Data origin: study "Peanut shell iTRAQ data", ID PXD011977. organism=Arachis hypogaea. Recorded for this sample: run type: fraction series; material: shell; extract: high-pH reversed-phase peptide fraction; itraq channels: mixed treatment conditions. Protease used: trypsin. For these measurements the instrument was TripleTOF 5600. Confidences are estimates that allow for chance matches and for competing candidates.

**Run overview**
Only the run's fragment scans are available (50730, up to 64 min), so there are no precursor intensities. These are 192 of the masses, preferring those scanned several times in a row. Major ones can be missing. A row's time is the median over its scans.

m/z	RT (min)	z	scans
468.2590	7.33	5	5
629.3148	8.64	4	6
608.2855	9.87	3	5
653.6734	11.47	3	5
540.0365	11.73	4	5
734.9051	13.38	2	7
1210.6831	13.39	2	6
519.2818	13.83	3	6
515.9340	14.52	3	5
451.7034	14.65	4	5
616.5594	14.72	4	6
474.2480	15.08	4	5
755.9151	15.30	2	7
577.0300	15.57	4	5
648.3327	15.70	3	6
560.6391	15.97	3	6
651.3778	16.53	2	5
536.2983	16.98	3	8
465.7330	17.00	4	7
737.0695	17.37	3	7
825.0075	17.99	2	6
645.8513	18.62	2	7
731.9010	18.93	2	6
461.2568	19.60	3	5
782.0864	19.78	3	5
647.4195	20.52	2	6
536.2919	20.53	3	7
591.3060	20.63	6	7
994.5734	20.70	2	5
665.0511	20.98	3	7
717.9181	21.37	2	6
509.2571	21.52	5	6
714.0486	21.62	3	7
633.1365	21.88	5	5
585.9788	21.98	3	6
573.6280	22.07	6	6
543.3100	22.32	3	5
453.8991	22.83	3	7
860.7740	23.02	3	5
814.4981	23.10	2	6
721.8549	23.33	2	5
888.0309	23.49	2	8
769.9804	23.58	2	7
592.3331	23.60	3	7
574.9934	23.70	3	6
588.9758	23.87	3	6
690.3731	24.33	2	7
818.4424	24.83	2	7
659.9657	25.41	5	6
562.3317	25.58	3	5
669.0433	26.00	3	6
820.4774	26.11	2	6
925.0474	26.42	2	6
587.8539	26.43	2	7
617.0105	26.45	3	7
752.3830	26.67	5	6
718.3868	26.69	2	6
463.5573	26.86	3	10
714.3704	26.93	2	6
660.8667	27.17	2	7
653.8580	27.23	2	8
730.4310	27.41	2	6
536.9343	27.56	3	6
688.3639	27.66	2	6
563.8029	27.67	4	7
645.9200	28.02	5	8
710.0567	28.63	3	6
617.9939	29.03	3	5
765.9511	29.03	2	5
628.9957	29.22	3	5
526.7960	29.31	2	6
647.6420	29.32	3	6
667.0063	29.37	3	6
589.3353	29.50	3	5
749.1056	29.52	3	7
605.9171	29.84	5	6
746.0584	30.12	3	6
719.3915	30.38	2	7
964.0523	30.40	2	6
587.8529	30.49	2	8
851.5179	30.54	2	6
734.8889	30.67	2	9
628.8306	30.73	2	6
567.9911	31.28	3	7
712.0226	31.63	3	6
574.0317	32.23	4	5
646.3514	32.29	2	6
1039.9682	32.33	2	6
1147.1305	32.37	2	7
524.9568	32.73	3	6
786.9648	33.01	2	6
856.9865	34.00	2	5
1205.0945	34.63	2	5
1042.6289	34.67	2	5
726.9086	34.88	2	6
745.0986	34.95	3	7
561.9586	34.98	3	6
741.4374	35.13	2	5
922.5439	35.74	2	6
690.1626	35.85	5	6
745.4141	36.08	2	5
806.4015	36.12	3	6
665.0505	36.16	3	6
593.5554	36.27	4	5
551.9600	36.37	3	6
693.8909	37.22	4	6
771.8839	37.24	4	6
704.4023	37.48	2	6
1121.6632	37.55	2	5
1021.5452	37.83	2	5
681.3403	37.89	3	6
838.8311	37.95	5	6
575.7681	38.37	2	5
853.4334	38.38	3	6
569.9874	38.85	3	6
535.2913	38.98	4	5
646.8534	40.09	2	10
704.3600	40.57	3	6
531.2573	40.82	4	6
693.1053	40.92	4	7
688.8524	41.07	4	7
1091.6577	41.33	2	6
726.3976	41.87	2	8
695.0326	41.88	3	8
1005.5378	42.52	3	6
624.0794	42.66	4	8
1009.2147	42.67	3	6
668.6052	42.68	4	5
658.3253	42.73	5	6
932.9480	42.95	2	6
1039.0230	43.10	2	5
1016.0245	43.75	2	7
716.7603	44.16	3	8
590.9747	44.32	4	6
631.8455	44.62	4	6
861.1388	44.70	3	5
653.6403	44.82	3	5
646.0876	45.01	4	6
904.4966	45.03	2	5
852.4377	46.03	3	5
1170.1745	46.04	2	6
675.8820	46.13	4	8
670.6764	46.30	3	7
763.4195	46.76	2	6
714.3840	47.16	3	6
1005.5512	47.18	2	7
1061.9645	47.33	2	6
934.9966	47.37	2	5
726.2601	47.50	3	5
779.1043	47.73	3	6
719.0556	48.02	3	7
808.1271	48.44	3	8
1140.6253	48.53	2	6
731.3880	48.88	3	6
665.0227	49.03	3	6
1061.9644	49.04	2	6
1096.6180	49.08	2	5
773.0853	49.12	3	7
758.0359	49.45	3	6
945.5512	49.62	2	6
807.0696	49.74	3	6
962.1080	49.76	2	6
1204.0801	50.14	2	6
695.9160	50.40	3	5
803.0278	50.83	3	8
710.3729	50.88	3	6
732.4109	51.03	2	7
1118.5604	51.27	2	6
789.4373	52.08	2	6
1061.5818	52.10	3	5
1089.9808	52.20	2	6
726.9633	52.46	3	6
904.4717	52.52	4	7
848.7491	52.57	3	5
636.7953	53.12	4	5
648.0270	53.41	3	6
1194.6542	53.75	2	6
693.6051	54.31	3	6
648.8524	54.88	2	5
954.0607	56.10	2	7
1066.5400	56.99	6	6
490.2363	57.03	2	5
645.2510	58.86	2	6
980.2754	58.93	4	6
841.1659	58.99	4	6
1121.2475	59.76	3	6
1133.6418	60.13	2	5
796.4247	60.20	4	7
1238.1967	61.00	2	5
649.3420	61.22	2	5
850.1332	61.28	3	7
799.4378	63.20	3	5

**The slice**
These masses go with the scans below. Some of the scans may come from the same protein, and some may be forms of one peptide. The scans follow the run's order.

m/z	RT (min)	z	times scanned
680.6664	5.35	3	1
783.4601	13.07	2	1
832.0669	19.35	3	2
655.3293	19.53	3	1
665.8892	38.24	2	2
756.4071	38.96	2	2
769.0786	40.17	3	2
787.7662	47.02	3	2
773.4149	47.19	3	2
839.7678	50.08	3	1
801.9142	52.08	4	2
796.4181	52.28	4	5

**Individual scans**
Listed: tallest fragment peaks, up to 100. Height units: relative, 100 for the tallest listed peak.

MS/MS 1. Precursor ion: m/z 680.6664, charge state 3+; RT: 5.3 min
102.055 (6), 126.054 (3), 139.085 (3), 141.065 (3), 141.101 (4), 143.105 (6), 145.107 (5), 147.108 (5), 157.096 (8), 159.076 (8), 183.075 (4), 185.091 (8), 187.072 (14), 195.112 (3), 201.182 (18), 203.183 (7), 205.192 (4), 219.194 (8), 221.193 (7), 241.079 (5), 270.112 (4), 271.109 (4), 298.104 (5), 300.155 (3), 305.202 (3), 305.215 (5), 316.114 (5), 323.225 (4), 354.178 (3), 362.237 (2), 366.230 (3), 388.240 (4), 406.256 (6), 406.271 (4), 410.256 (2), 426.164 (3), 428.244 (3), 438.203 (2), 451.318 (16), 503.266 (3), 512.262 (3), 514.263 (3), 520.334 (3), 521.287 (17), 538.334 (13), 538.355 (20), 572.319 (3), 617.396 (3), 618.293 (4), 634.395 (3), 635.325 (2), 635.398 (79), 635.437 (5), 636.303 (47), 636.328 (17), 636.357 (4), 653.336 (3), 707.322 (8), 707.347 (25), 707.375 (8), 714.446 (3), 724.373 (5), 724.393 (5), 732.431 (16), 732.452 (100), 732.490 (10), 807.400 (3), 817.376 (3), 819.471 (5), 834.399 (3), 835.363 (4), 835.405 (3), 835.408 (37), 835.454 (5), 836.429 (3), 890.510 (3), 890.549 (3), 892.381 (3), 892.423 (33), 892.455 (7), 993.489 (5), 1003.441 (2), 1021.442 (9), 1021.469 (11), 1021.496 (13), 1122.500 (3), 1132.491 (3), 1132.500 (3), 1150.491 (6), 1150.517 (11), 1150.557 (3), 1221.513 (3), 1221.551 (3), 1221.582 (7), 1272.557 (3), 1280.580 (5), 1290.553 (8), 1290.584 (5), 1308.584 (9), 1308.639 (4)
Fragment matches: 451.32 y1 +K[+304.2054], 538.36 y2 +S, 635.40 y3 +P, 732.45 y4 +P, 890.51 y6 +AS, 406.26 b1 +[+304.2054]-T, 521.29 b2 +D, 636.30 b3 +D, 707.35 b4 +A, 835.41 b5 +Q, 892.42 b6 +G, 1021.47 b7 +E, 1150.52 b8 +E, 1221.55 b9 +A, 1308.58 b10 +S, 520.33 y2-H2O, 617.40 y3-H2O, 714.45 y4-H2O, 618.29 b3-H2O, 1132.50 b8-H2O, 1290.58 b10-H2O, 1280.58 a10, 141.07 internal AS-H2O, 157.10 internal SP-CO, 159.08 internal AS, 185.09 internal SP, 187.07 internal DA, 195.11 internal PP, 298.10 internal GEE-H2O, 316.11 internal GEE, 102.06 Imm-E
Likeliest peptide: [+304.2054]-TDDAQGEEASPPSK[+304.2054] (99%)
Source protein: Uncharacterized protein (Ahy_A09g045038, A0A445BLD8)

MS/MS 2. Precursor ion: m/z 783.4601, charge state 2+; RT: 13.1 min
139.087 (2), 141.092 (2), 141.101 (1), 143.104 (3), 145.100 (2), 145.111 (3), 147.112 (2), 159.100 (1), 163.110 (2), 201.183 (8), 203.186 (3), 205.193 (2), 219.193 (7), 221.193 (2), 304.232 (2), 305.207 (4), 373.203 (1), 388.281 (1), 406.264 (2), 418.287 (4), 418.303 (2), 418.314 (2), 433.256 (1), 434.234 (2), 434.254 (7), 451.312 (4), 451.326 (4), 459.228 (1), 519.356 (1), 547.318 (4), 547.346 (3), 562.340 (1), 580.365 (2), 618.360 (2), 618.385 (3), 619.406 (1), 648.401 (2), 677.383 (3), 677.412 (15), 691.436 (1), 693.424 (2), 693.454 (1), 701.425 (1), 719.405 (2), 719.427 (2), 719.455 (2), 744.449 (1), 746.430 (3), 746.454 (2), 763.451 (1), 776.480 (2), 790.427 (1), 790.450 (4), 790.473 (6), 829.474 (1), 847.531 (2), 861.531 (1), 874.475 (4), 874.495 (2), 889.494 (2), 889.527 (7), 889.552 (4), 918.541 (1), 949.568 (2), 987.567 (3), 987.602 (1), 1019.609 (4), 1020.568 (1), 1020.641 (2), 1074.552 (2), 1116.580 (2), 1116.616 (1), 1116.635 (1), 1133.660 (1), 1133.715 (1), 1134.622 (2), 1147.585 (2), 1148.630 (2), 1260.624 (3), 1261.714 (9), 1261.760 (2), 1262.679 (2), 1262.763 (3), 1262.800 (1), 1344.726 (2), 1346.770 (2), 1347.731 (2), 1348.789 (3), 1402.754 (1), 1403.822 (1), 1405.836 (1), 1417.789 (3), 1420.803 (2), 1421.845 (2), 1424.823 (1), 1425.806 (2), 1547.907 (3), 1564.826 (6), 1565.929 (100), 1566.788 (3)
Fragment matches: 451.31 y1 +K[+304.2054], 580.37 y2 +E, 677.41 y3 +P, 776.48 y4 +V, 847.53 y5 +A, 918.54 y6 +A, 1019.61 y7 +T, 1148.63 y8 +E, 418.30 b1 +[+304.2054]-L, 547.35 b2 +E, 719.43 b4 +TA, 790.47 b5 +A, 889.53 b6 +V, 562.34 y2-H2O, 701.43 b4-H2O, 691.44 a4
Likeliest peptide: [+304.2054]-LETAAVPEK[+304.2054] (99%)
Source protein: Uncharacterized protein (Ahy_A09g045038, A0A445BLD8)

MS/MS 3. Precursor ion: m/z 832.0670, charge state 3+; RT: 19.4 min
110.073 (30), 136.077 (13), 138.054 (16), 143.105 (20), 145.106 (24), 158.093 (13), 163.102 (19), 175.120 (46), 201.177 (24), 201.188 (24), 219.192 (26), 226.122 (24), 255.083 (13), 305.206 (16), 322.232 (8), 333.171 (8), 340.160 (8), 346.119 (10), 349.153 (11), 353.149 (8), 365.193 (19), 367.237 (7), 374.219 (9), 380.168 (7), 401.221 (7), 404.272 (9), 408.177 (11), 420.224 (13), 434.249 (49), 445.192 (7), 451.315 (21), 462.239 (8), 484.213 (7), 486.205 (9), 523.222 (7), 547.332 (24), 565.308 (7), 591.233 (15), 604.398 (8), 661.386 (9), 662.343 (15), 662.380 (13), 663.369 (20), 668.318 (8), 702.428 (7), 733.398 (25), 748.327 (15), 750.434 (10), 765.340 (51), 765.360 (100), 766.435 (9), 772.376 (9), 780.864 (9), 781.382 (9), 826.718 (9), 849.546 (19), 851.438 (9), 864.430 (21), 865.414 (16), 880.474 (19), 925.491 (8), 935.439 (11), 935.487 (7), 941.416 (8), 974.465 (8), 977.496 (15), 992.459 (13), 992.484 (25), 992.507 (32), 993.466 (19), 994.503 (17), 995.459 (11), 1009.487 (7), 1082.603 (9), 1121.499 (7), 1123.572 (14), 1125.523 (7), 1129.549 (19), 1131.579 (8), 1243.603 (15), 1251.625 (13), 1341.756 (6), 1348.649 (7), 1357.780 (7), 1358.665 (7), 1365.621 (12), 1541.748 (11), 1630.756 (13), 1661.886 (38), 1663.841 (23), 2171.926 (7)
Fragment matches: 175.12 y1 +R, 765.36 y6, 864.43 y7 +V, 992.48 y9 +GA, 1129.55 y10 +H, 1243.60 y11 +N, 434.25 b1 +[+304.2054]-E, 547.33 b2 +L, 662.38 b3 +D, 733.40 b4 +A, 880.47 b5 +F, 1123.57 b7 +DQ, 1251.63 b8 +Q, 1630.76 b12, 865.41 b13++ +V, 158.09 y1-NH3, 523.22 y4-NH3, 748.33 y6-NH3, 974.47 y9-H2O, 977.50 b6-H2O, 1348.65 b9-NH3, 1541.75 b11-H2O, 365.19 internal HGAV, 380.17 internal QNH, 110.07 Imm-H, 136.08 Imm-Y
Likeliest peptide: [+304.2054]-ELDAFDQQNHGAVPQYSDR (99%)
Source protein: RING-type domain-containing protein (Ahy_B10g100932, A0A444WY25)

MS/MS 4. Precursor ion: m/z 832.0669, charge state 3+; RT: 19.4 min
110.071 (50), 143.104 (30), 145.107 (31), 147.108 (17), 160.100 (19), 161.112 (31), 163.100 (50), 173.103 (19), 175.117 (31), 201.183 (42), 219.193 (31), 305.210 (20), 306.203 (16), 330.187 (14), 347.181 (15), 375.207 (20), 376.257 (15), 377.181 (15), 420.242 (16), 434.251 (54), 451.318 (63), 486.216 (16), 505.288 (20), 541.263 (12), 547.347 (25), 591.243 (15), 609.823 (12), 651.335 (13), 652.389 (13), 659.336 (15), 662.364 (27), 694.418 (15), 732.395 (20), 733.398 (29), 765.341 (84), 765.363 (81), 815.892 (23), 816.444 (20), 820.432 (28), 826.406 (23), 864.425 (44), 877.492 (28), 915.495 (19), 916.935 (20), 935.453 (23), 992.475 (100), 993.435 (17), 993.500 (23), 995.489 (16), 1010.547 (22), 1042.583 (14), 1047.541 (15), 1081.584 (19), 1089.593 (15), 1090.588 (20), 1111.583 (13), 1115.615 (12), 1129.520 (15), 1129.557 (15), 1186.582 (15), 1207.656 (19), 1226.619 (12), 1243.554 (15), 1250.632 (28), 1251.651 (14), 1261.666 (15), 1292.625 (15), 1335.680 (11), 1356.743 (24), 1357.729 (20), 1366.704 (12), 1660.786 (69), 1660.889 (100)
Same precursor as scan 3 and at about the same time. Recurring here: scan 3's b1, b3, b4, y1, y6, y7 and y9.
Fragment matches: 175.12 y1 +R, 377.18 y3 +SD, 765.36 y6 +PQY, 864.43 y7 +V, 935.45 y8 +A, 992.48 y9 +G, 1129.52 y10 +H, 916.94 y16++, 434.25 b1 +[+304.2054]-E, 547.35 b2 +L, 662.36 b3 +D, 733.40 b4 +A, 995.49 b6 +FD, 815.89 b12++, 826.41 precursor-NH3+++, 591.24 internal PQYSD, 110.07 Imm-H, 305.21 cleaved tag
Likeliest peptide: [+304.2054]-ELDAFDQQNHGAVPQYSDR (99%)
Source protein: RING-type domain-containing protein (Ahy_B10g100932, A0A444WY25)

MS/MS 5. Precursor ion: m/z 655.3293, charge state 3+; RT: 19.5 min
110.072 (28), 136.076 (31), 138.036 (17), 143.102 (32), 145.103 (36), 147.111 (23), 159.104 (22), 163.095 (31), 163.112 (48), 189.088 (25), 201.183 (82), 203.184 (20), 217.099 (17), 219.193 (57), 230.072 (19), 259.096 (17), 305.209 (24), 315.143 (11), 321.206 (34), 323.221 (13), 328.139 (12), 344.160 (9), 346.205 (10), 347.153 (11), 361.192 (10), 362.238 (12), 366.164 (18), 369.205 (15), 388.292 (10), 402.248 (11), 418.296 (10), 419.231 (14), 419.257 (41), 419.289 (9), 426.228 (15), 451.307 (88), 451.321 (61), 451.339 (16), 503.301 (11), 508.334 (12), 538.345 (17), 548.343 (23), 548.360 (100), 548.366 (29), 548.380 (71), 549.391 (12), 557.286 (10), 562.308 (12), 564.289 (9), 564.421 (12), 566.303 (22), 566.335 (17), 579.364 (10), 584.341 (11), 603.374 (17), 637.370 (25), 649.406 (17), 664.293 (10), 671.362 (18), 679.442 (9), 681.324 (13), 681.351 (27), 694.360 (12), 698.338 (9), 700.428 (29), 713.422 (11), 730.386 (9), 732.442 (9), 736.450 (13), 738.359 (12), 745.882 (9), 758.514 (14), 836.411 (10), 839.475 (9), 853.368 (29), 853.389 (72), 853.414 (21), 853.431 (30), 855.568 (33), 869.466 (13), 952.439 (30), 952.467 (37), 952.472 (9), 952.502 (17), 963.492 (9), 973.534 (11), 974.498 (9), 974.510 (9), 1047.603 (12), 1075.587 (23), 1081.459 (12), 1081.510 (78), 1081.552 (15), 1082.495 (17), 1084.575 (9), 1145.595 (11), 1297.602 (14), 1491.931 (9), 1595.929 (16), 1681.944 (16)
Fragment matches: 451.32 y1 +K[+304.2054], 548.37 y2 +P, 649.41 y3 +T, 736.45 y4 +S, 681.35 b3 +[+304.2054]-DFN, 738.36 b4 +G, 853.39 b5 +D, 952.47 b6 +V, 1081.51 b7 +E, 1297.60 b9-H2O
Likeliest peptide: [+304.2054]-DFNGDVEFSTPK[+304.2054] (99%)
Source protein: B3 domain-containing protein (Ahy_B06g086045, A0A444YWI1)

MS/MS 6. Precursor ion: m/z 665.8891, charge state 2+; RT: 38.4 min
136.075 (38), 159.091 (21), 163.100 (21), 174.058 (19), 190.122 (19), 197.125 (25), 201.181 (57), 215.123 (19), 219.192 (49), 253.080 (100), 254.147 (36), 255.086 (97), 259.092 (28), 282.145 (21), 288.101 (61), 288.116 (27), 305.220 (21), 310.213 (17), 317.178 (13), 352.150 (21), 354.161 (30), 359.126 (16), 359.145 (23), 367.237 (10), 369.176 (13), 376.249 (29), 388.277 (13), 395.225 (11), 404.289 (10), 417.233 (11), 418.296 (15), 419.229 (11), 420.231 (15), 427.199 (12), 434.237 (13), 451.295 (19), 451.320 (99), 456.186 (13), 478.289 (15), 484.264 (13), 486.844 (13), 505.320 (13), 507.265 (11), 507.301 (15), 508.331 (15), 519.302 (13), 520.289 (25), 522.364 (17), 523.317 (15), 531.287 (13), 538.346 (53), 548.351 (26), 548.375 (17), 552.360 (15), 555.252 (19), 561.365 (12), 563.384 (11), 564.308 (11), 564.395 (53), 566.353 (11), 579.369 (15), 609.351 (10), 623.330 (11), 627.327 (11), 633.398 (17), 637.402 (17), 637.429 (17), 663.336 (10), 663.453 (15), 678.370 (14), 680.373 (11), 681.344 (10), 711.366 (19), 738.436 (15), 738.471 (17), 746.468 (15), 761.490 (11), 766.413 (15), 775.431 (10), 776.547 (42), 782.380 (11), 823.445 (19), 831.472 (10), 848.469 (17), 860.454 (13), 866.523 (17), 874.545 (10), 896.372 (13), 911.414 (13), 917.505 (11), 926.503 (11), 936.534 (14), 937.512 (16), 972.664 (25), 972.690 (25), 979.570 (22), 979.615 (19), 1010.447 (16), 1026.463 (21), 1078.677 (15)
Fragment matches: 451.32 y1 +K[+304.2054], 564.40 y2 +L, 776.55 y4 +LV, 972.66 y6 +PV, 486.84 y6++, 522.36 y7++ +A, 174.06 b1 +[+42.0106]-M, 288.10 b2 +N, 359.15 b3 +A, 456.19 b4 +P, 555.25 b5 +V
Likeliest peptide: [+42.0106]-MNAPVLVLK[+304.2054] (99%)
Source protein: T-complex protein 1 subunit gamma (Ahy_B05g074222, A0A444YY87)

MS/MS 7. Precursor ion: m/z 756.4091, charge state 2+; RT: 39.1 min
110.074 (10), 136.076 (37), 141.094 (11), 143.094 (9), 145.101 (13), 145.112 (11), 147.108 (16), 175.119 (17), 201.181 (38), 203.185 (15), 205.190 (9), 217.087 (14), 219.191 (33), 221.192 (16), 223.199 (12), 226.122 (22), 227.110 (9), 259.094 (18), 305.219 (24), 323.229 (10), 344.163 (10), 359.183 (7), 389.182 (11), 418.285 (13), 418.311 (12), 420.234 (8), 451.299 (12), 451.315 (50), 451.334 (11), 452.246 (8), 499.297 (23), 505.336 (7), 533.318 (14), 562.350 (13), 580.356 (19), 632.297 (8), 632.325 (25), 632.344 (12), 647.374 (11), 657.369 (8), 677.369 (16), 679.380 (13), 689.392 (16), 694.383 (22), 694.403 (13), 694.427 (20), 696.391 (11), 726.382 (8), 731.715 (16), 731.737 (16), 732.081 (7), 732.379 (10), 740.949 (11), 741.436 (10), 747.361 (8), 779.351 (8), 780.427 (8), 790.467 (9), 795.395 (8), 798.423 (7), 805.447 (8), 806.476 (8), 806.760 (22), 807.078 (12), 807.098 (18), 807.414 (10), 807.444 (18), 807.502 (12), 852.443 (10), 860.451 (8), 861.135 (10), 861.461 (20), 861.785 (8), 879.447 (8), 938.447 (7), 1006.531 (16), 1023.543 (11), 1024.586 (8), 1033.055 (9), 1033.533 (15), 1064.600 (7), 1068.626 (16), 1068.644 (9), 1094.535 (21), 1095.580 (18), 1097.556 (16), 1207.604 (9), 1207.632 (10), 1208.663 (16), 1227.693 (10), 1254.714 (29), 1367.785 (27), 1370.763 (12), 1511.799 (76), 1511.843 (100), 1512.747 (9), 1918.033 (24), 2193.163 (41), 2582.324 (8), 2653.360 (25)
Fragment matches: 175.12 y1 +R, 632.34 y6, 747.36 y7 +D, 860.45 y8 +I, 1094.54 y10 +SF, 505.34 b2 +[+304.2054]-IS, 1208.66 b9, 1511.84 precursor
Likeliest peptide: [+304.2054]-ISFIDLAGSER (80%) / [+304.2054]-LSFIDLAGSER (5%)
The I/L forms fit the peaks equally well.
Source protein: Kinesin-like protein (Ahy_B01g055676, A0A445AWS3)
Further peaks fit a co-eluting peptide: [+304.2054]-K[+304.2054]MEAWLIENHGFQPQYAVSELNEK[+304.2054] [z=5] - 451.32 y1, 694.40 y3, 1068.63 b4, 1254.71 b5, 2193.16 b13

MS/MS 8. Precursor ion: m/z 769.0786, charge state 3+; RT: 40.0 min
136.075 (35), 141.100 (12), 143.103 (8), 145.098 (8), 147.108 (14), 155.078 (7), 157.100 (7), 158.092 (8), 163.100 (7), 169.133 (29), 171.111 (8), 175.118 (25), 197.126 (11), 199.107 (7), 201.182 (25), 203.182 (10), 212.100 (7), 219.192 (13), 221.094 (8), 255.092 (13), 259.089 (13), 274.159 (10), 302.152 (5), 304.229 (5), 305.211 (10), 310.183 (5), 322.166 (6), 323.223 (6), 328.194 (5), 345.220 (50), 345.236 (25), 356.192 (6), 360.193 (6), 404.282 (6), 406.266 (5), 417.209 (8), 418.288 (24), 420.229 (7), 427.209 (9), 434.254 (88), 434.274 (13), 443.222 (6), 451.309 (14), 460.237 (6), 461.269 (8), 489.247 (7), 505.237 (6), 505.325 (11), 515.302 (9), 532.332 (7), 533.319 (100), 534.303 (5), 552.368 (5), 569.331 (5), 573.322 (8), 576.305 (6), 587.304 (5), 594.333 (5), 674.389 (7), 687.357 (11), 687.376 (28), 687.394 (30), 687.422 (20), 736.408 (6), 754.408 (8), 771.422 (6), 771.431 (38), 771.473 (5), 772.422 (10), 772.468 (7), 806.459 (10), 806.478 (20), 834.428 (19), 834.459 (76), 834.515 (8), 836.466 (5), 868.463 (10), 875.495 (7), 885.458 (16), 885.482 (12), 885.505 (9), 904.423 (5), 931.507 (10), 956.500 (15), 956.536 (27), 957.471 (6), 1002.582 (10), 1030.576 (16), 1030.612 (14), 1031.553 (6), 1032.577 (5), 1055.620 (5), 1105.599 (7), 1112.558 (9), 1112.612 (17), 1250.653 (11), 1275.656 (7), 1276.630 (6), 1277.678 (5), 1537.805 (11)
Fragment matches: 175.12 y1 +R, 345.22 y3 +GI, 573.32 y5 +ID, 674.39 y6 +T, 771.43 y7 +P, 885.48 y8 +N, 956.50 y9 +A, 1112.61 y11 +GV, 1275.66 y12 +Y, 736.41 y14++ +PV, 434.25 b1 +[+304.2054]-E, 533.32 b2 +V, 687.39 b4 +PG, 834.46 b5 +F, 931.51 b6 +P, 1030.58 b7 +V, 1250.65 b9 +YG, 158.09 y1-NH3, 328.19 y3-NH3, 443.22 y4-NH3, 754.41 y7-NH3, 868.46 y8-NH3, 515.30 b2-H2O, 406.27 a1, 505.33 a2, 1002.58 a7, 169.13 internal VP-CO, 171.11 internal VA, 197.13 internal VP, 199.11 internal PT, 212.10 internal NP, 417.21 internal PVYG, 136.08 Imm-Y, 305.21 cleaved tag
Likeliest peptide: [+304.2054]-EVPGFPVYGVANPTIDGIR (99%)
Source protein: Paladin (Ahy_B06g080845, A0A444YJC2)

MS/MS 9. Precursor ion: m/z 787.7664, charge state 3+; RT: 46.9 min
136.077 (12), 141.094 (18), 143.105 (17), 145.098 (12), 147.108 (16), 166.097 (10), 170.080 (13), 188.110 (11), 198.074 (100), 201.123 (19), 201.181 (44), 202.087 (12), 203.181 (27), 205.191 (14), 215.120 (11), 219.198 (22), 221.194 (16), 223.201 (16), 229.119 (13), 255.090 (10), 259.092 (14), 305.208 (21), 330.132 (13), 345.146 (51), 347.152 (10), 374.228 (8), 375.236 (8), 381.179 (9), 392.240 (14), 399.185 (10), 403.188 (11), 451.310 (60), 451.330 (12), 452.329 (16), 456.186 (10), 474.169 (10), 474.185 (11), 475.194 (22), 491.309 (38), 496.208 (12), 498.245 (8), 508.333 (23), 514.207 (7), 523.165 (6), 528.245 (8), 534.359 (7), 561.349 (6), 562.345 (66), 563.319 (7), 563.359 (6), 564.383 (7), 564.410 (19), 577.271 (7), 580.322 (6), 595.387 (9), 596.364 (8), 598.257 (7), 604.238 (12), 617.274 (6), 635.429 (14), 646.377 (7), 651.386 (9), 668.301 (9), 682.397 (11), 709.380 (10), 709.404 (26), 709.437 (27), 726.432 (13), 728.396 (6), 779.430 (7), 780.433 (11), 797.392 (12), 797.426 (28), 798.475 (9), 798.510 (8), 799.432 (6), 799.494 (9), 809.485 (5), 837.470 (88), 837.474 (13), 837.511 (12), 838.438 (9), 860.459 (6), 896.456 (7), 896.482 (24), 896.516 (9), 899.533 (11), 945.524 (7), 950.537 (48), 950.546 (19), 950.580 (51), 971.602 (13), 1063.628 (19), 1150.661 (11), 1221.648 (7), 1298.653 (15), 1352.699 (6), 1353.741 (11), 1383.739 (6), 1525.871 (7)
Fragment matches: 451.31 y1 +K[+304.2054], 508.33 y2 +G, 682.40 y4 +SS, 797.43 y5 +D, 896.48 y6 +V, 1298.65 y10, 392.24 b1 +[+304.2054]-S, 491.31 b2 +V, 562.35 b3 +A, 709.40 b4 +F, 837.47 b5 +Q, 950.55 b6 +L, 1063.63 b7 +I, 1150.66 b8 +S, 1352.70 b10 +SD, 534.36 a3, 305.21 cleaved tag
Likeliest peptide: [+304.2054]-SVAFQLISSDIVDSSGK[+304.2054] (99%)
Source protein: Lipoxygenase (Ahy_A09g046047, A0A445BNU6)

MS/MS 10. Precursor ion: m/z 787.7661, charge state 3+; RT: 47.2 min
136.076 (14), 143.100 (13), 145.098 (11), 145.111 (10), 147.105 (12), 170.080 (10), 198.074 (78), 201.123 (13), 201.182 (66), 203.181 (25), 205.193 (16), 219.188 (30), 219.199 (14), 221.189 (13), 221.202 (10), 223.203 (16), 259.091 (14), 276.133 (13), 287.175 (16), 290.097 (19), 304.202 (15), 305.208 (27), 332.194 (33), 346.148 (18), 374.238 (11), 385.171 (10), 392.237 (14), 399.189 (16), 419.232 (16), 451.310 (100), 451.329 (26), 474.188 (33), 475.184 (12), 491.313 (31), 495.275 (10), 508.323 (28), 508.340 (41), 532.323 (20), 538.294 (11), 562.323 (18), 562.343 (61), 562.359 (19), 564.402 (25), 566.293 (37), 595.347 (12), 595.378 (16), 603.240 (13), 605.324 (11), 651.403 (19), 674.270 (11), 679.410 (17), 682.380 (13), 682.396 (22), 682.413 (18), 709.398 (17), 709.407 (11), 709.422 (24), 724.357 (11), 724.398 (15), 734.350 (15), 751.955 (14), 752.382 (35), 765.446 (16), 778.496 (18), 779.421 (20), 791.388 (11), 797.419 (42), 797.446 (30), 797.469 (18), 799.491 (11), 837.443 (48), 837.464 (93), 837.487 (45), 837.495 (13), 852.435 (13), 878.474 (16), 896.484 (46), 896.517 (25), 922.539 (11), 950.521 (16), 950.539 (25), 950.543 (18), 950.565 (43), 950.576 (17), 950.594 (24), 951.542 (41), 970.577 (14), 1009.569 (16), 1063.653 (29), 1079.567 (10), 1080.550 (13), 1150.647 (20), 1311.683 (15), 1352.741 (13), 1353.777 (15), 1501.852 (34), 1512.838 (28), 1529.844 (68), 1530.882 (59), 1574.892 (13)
Same precursor as scan 9 and at about the same time. The peaks in common include scan 9's b3, b5, b6, y1, y2, y4, y5 and y6.
Fragment matches: 451.31 y1 +K[+304.2054], 508.34 y2 +G, 595.38 y3 +S, 682.40 y4 +S, 797.42 y5 +D, 896.48 y6 +V, 1009.57 y7 +I, 392.24 b1 +[+304.2054]-S, 491.31 b2 +V, 562.34 b3 +A, 709.42 b4 +F, 837.49 b5 +Q, 950.57 b6 +L, 1063.65 b7 +I, 1352.74 b10 +SSD, 779.42 y5-H2O, 878.47 y6-H2O, 290.10 internal SSD
Likeliest peptide: [+304.2054]-SVAFQLISSDIVDSSGK[+304.2054] (99%)
Source protein: Lipoxygenase (Ahy_A09g046047, A0A445BNU6)

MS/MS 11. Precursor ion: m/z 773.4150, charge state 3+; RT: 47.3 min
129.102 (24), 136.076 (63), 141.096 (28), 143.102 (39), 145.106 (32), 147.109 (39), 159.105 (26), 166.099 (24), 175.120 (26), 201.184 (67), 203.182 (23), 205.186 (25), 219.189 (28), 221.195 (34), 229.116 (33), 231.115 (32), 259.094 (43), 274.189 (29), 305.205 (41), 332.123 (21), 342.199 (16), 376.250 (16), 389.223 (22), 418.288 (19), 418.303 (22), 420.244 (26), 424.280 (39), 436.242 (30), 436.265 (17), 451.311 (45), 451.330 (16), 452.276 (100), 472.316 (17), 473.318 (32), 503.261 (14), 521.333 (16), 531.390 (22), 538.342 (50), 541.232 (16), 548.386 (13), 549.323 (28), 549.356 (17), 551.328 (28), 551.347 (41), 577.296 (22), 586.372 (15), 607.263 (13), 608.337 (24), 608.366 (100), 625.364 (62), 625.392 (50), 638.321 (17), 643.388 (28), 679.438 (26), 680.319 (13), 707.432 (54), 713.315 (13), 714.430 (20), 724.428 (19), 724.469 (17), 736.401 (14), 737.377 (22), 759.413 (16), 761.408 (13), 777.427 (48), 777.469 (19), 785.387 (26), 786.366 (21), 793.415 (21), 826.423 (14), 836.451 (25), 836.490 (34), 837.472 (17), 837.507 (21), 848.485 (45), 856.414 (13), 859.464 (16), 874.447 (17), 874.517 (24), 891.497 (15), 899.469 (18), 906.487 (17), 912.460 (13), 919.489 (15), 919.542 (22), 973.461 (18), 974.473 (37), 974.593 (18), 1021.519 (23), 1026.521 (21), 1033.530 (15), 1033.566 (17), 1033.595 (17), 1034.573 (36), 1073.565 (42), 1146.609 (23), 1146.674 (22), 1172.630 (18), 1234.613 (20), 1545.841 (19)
Fragment matches: 175.12 y1 +R, 472.32 y4 +AIL, 586.37 y5 +N, 643.39 y6 +G, 974.47 y9 +TN[+0.9840]D, 1073.57 y10 +V, 1172.63 y11 +V, 848.49 b5, 1033.57 b8 +AGG, 856.41 y8-NH3, 521.33 a2
Likeliest peptide: [+304.2054]-MLLDAAGGIVVTN[+0.9840]DGNAILR (40%) / [+304.2054]-MLLDAAGGIVVTNDGN[+0.9840]AILR (5%) / something else (55%)
Same sequence; the site is what is uncertain.
Source protein: T-complex protein 1 subunit gamma (Ahy_B05g074222, A0A444YY87), if the peptide is right

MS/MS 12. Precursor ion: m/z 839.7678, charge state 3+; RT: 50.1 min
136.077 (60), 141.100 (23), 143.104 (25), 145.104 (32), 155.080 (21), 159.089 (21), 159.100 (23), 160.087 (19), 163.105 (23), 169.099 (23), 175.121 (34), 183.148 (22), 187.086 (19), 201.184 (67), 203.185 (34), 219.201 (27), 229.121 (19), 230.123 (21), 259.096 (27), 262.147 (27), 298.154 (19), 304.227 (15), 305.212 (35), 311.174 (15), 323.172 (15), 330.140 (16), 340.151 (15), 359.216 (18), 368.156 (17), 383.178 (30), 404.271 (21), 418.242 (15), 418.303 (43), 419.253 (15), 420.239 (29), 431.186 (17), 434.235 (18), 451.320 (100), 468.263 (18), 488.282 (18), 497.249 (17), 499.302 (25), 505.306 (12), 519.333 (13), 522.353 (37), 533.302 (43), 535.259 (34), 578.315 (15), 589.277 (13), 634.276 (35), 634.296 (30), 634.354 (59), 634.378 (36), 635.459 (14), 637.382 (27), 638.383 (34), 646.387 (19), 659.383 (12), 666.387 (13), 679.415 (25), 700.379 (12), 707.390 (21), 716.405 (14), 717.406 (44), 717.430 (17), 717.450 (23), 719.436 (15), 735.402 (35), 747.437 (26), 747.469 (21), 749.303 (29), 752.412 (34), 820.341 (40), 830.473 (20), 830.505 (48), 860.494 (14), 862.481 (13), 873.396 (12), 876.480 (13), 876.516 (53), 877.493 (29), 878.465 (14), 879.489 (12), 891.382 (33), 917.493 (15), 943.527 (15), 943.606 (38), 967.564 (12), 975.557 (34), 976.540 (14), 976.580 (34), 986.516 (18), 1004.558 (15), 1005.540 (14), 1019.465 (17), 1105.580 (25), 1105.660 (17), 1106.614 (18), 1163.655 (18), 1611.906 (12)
Fragment matches: 175.12 y1 +R, 262.15 y2 +S, 634.28 y5 +QED, 419.25 b1 +[+304.2054]-N, 533.30 b2 +N, 646.39 b3 +L, 717.43 b4 +A, 830.51 b5 +L, 943.61 b6 +L, 505.31 a2, 159.09 Imm-W, 305.21 cleaved tag
Likeliest peptide: [+304.2054]-NNLALLLQEWQAANQEDSR (90%)
Source protein: GH18 domain-containing protein (Ahy_B01g055225, A0A445AVP4)

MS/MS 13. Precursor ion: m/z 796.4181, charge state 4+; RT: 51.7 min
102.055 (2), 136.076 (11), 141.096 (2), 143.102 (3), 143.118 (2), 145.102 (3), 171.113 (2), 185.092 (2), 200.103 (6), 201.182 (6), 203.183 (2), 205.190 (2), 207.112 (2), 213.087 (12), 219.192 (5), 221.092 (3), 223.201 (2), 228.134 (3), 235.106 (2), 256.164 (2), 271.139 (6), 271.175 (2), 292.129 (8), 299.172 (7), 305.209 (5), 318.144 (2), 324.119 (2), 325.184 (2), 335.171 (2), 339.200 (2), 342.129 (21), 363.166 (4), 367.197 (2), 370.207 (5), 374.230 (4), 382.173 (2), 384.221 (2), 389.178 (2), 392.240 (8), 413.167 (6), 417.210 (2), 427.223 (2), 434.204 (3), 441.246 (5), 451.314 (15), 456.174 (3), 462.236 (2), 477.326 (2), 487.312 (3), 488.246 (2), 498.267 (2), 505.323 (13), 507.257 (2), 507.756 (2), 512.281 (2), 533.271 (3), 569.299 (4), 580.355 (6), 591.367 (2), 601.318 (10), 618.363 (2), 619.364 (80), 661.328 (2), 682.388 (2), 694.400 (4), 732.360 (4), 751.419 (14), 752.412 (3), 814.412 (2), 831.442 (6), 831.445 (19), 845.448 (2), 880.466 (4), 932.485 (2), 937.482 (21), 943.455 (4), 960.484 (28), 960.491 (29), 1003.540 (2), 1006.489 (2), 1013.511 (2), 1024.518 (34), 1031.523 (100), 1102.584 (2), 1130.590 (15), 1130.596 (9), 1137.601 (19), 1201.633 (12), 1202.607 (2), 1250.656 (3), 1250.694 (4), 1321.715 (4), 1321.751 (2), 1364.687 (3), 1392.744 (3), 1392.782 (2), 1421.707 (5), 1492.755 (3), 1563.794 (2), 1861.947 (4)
Fragment matches: 451.31 y1 +K[+304.2054], 580.36 y2 +E, 694.40 y3 +N, 751.42 y4 +G, 880.47 y5 +E, 937.48 y6 +G, 1024.52 y7 +S, 1137.60 y8 +L, 569.30 y8++, 1250.69 y9 +I, 1321.72 y10 +A, 1392.78 y11 +A, 392.24 b1 +[+304.2054]-S, 505.32 b2 +I, 619.36 b3 +N, 831.45 b5 +PD, 960.49 b6 +E, 1031.52 b7 +A, 1130.60 b8 +V, 1201.63 b9 +A, 1364.69 b10 +Y, 1421.71 b11 +G, 1492.76 b12 +A, 1563.79 b13 +A, 1861.95 b16 +VQA, 1006.49 y7-H2O, 752.41 y12-NH3++, 487.31 b2-H2O, 814.41 b5-NH3, 943.46 b6-NH3, 1013.51 b7-H2O, 477.33 a2, 591.37 a3, 143.12 internal AV-CO, 171.11 internal AV, 185.09 internal PD-CO, 200.10 internal QA, 207.11 internal AY-CO, 213.09 internal PD, 221.09 internal YG, 228.13 internal IN, 235.11 internal AY, 256.16 internal AAI, 271.14 internal QAA, 292.13 internal AYG, 324.12 internal PDE-H2O, 325.18 internal INP, 342.13 internal PDE, 363.17 internal AYGA, 370.21 internal AAVQ, 384.22 internal QAAI, 413.17 internal PDEA, 102.06 Imm-E, 136.08 Imm-Y, 305.21 cleaved tag
Likeliest peptide: [+304.2054]-SINPDEAVAYGAAVQAAILSGEGNEK[+304.2054] (85%) / [+304.2054]-SINPDEAVAYGAAVQAAILSGEGDQK[+304.2054] (10%)
Another sequence also explains some of the peaks.
Source protein: Heat shock cognate 70 kDa protein (Ahy_B06g081994, A0A444YMG7)

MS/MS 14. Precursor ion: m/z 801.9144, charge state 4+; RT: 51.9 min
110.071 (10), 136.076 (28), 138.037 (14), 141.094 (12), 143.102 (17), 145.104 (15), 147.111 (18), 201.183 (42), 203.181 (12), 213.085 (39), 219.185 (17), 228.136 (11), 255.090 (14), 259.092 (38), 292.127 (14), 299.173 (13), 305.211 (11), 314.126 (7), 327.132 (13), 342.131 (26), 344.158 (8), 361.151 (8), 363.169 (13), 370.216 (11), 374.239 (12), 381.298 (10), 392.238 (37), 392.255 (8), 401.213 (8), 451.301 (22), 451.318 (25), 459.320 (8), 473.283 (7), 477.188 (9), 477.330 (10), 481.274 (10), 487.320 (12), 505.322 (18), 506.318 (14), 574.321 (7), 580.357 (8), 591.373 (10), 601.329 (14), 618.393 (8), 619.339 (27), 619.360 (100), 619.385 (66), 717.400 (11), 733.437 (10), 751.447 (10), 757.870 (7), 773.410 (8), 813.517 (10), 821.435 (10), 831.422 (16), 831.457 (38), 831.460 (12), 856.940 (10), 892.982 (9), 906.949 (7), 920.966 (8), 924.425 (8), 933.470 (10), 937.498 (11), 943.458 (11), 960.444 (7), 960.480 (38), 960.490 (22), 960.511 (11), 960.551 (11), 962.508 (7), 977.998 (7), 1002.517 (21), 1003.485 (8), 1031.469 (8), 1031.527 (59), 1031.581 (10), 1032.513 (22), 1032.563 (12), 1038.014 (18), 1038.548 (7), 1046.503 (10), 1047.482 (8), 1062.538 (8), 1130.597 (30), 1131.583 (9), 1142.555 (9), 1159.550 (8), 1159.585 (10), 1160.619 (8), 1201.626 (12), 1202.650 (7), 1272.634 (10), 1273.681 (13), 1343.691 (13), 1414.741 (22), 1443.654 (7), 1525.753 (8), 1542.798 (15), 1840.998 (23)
Compared with scan 13, the neutral mass is about 21.99 Da heavier. The peaks in common include scan 13's b3, b5, b6, b7, b8, b9, y1 and y2. Shifted by that mass: scan 13's y7 to 1046.50, y8 to 1159.59, y10 to 1343.69, y11 to 1414.74.
Fragment matches: 451.32 y1 +K[+304.2054], 580.36 y2 +E, 1046.50 y7, 1159.59 y8 +L, 1343.69 y10 +AI, 1414.74 y11 +A, 1542.80 y12 +Q, 821.44 y13++ +V, 1002.52 y17++, 392.24 b1 +[+304.2054]-S, 505.32 b2 +I, 619.36 b3 +N, 831.46 b5 +PD, 960.49 b6 +E, 1031.53 b7 +A, 1130.60 b8 +V, 1201.63 b9 +A, 1142.56 y8-NH3, 1525.75 y12-NH3, 487.32 b2-H2O, 943.46 b6-NH3, 477.33 a2, 591.37 a3, 292.13 internal AYG, 342.13 internal PDE, 136.08 Imm-Y, 305.21 cleaved tag
Likeliest peptide: [+304.2054]-SINPDEAVAYGAAVQAAILSGEGNEK[+304.2054], carrying a sodium ion in place of a proton (+21.982 Da) at an undetermined site (90%)
Source protein: Heat shock cognate 70 kDa protein (Ahy_B06g081994, A0A444YMG7)

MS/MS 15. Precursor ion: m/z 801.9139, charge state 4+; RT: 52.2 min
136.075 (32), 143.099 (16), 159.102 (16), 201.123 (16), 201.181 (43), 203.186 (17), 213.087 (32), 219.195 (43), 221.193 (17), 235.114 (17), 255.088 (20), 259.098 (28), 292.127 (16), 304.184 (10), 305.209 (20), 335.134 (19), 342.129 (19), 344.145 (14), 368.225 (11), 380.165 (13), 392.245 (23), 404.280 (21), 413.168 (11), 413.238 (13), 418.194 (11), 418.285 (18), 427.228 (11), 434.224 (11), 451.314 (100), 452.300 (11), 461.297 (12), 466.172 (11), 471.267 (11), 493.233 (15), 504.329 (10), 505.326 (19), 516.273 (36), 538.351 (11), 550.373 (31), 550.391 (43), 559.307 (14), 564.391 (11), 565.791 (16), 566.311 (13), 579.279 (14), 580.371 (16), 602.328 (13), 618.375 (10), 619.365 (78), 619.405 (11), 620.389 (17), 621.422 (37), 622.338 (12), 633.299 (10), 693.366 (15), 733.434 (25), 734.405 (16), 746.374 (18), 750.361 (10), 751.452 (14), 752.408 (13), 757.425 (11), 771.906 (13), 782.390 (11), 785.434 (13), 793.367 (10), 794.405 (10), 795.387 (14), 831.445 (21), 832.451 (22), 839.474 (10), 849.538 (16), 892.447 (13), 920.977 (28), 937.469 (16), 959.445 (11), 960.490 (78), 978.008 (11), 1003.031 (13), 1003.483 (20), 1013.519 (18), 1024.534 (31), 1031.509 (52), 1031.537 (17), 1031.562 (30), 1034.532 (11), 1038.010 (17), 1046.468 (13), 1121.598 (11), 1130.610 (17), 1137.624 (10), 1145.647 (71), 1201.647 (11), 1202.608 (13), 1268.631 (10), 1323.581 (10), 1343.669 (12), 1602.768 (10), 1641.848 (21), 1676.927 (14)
The same neutral mass and time as scan 14, whose b3, b5, b6, b7, b8, b9, y2 and y10 are here too. So this is probably the same peptide, though this scan can't settle it alone.
Fragment matches: nothing assigned
Likeliest peptide: unassigned

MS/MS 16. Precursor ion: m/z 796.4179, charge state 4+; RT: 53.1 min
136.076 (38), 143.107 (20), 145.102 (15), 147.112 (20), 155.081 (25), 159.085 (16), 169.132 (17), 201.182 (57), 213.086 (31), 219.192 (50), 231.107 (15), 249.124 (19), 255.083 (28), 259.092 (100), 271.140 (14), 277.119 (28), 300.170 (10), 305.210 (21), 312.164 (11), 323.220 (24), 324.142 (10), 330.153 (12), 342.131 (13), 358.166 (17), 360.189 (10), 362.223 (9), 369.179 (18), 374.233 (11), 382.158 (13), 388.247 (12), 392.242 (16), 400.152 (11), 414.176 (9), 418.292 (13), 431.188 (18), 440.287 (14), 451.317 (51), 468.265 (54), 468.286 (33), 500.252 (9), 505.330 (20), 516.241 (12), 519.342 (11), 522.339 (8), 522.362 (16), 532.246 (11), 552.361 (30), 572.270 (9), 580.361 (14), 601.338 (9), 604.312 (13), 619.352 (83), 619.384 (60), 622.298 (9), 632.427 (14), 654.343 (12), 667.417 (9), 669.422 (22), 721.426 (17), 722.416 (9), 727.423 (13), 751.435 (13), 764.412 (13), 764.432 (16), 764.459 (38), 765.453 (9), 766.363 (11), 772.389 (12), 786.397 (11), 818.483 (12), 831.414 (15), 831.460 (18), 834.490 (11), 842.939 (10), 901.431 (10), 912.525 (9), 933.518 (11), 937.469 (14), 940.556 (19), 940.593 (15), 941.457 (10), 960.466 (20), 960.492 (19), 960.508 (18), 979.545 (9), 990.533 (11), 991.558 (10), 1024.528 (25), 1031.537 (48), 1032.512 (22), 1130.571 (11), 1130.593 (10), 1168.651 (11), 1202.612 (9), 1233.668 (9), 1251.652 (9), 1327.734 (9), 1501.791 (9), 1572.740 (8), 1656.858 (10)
The same precursor as scan 13. Shared peaks include that scan's b5, b6, b7, b8, y1, y2, y4 and y7.
Fragment matches: 451.32 y1 +K[+304.2054], 580.36 y2 +E, 751.44 y4 +GN, 1024.53 y7 +SGE, 392.24 b1 +[+304.2054]-S, 505.33 b2 +I, 619.38 b3 +N, 831.46 b5 +PD, 960.49 b6 +E, 1031.54 b7 +A, 1130.59 b8 +V, 1233.67 y9-NH3, 136.08 Imm-Y
Likeliest peptide: [+304.2054]-SINPDEAVAYGAAVQAAILSGEGNEK[+304.2054] (75%) / [+304.2054]-SINPDEAVAYGAAVQAAILSGEGDQK[+304.2054] (15%)
Another sequence also explains some of the peaks.
Source protein: Heat shock cognate 70 kDa protein (Ahy_B06g081994, A0A444YMG7), if the peptide is right

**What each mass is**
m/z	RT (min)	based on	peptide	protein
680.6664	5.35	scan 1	[+304.2054]-TDDAQGEEASPPSK[+304.2054]	Uncharacterized protein (A0A445BLD8)
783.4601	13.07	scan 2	[+304.2054]-LETAAVPEK[+304.2054]	Uncharacterized protein (A0A445BLD8)
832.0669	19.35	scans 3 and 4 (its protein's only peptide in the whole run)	[+304.2054]-ELDAFDQQNHGAVPQYSDR	RING-type domain-containing protein (A0A444WY25) (rests on one peptide)
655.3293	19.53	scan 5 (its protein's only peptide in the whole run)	[+304.2054]-DFNGDVEFSTPK[+304.2054]	B3 domain-containing protein (A0A444YWI1) (rests on one peptide)
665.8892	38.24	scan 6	[+42.0106]-MNAPVLVLK[+304.2054]	T-complex protein 1 subunit gamma (A0A444YY87)
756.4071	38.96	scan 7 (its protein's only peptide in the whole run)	[+304.2054]-ISFIDLAGSER (I or L uncertain)	Kinesin-like protein (A0A445AWS3) (rests on one peptide)
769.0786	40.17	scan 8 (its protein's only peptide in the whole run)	[+304.2054]-EVPGFPVYGVANPTIDGIR	Paladin (A0A444YJC2) (rests on one peptide)
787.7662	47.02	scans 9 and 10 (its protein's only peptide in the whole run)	[+304.2054]-SVAFQLISSDIVDSSGK[+304.2054]	Lipoxygenase (A0A445BNU6) (rests on one peptide)
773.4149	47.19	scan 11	[+304.2054]-MLLDAAGGIVVTN[+0.9840]DGNAILR (only a guess)	T-complex protein 1 subunit gamma (A0A444YY87), if the peptide is right
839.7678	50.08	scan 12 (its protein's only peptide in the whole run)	[+304.2054]-NNLALLLQEWQAANQEDSR	GH18 domain-containing protein (A0A445AVP4) (rests on one peptide)
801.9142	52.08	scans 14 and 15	[+304.2054]-SINPDEAVAYGAAVQAAILSGEGNEK[+304.2054] with a sodium ion in place of a proton (+21.982 Da); the site is not settled	Heat shock cognate 70 kDa protein (A0A444YMG7)
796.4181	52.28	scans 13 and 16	[+304.2054]-SINPDEAVAYGAAVQAAILSGEGNEK[+304.2054]	Heat shock cognate 70 kDa protein (A0A444YMG7)

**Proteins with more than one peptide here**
- Scans 1 and 2: 2 peptides of Uncharacterized protein (Ahy_A09g045038, A0A445BLD8). These scans cover residues 47-60 and 491-499 of its 759 residues.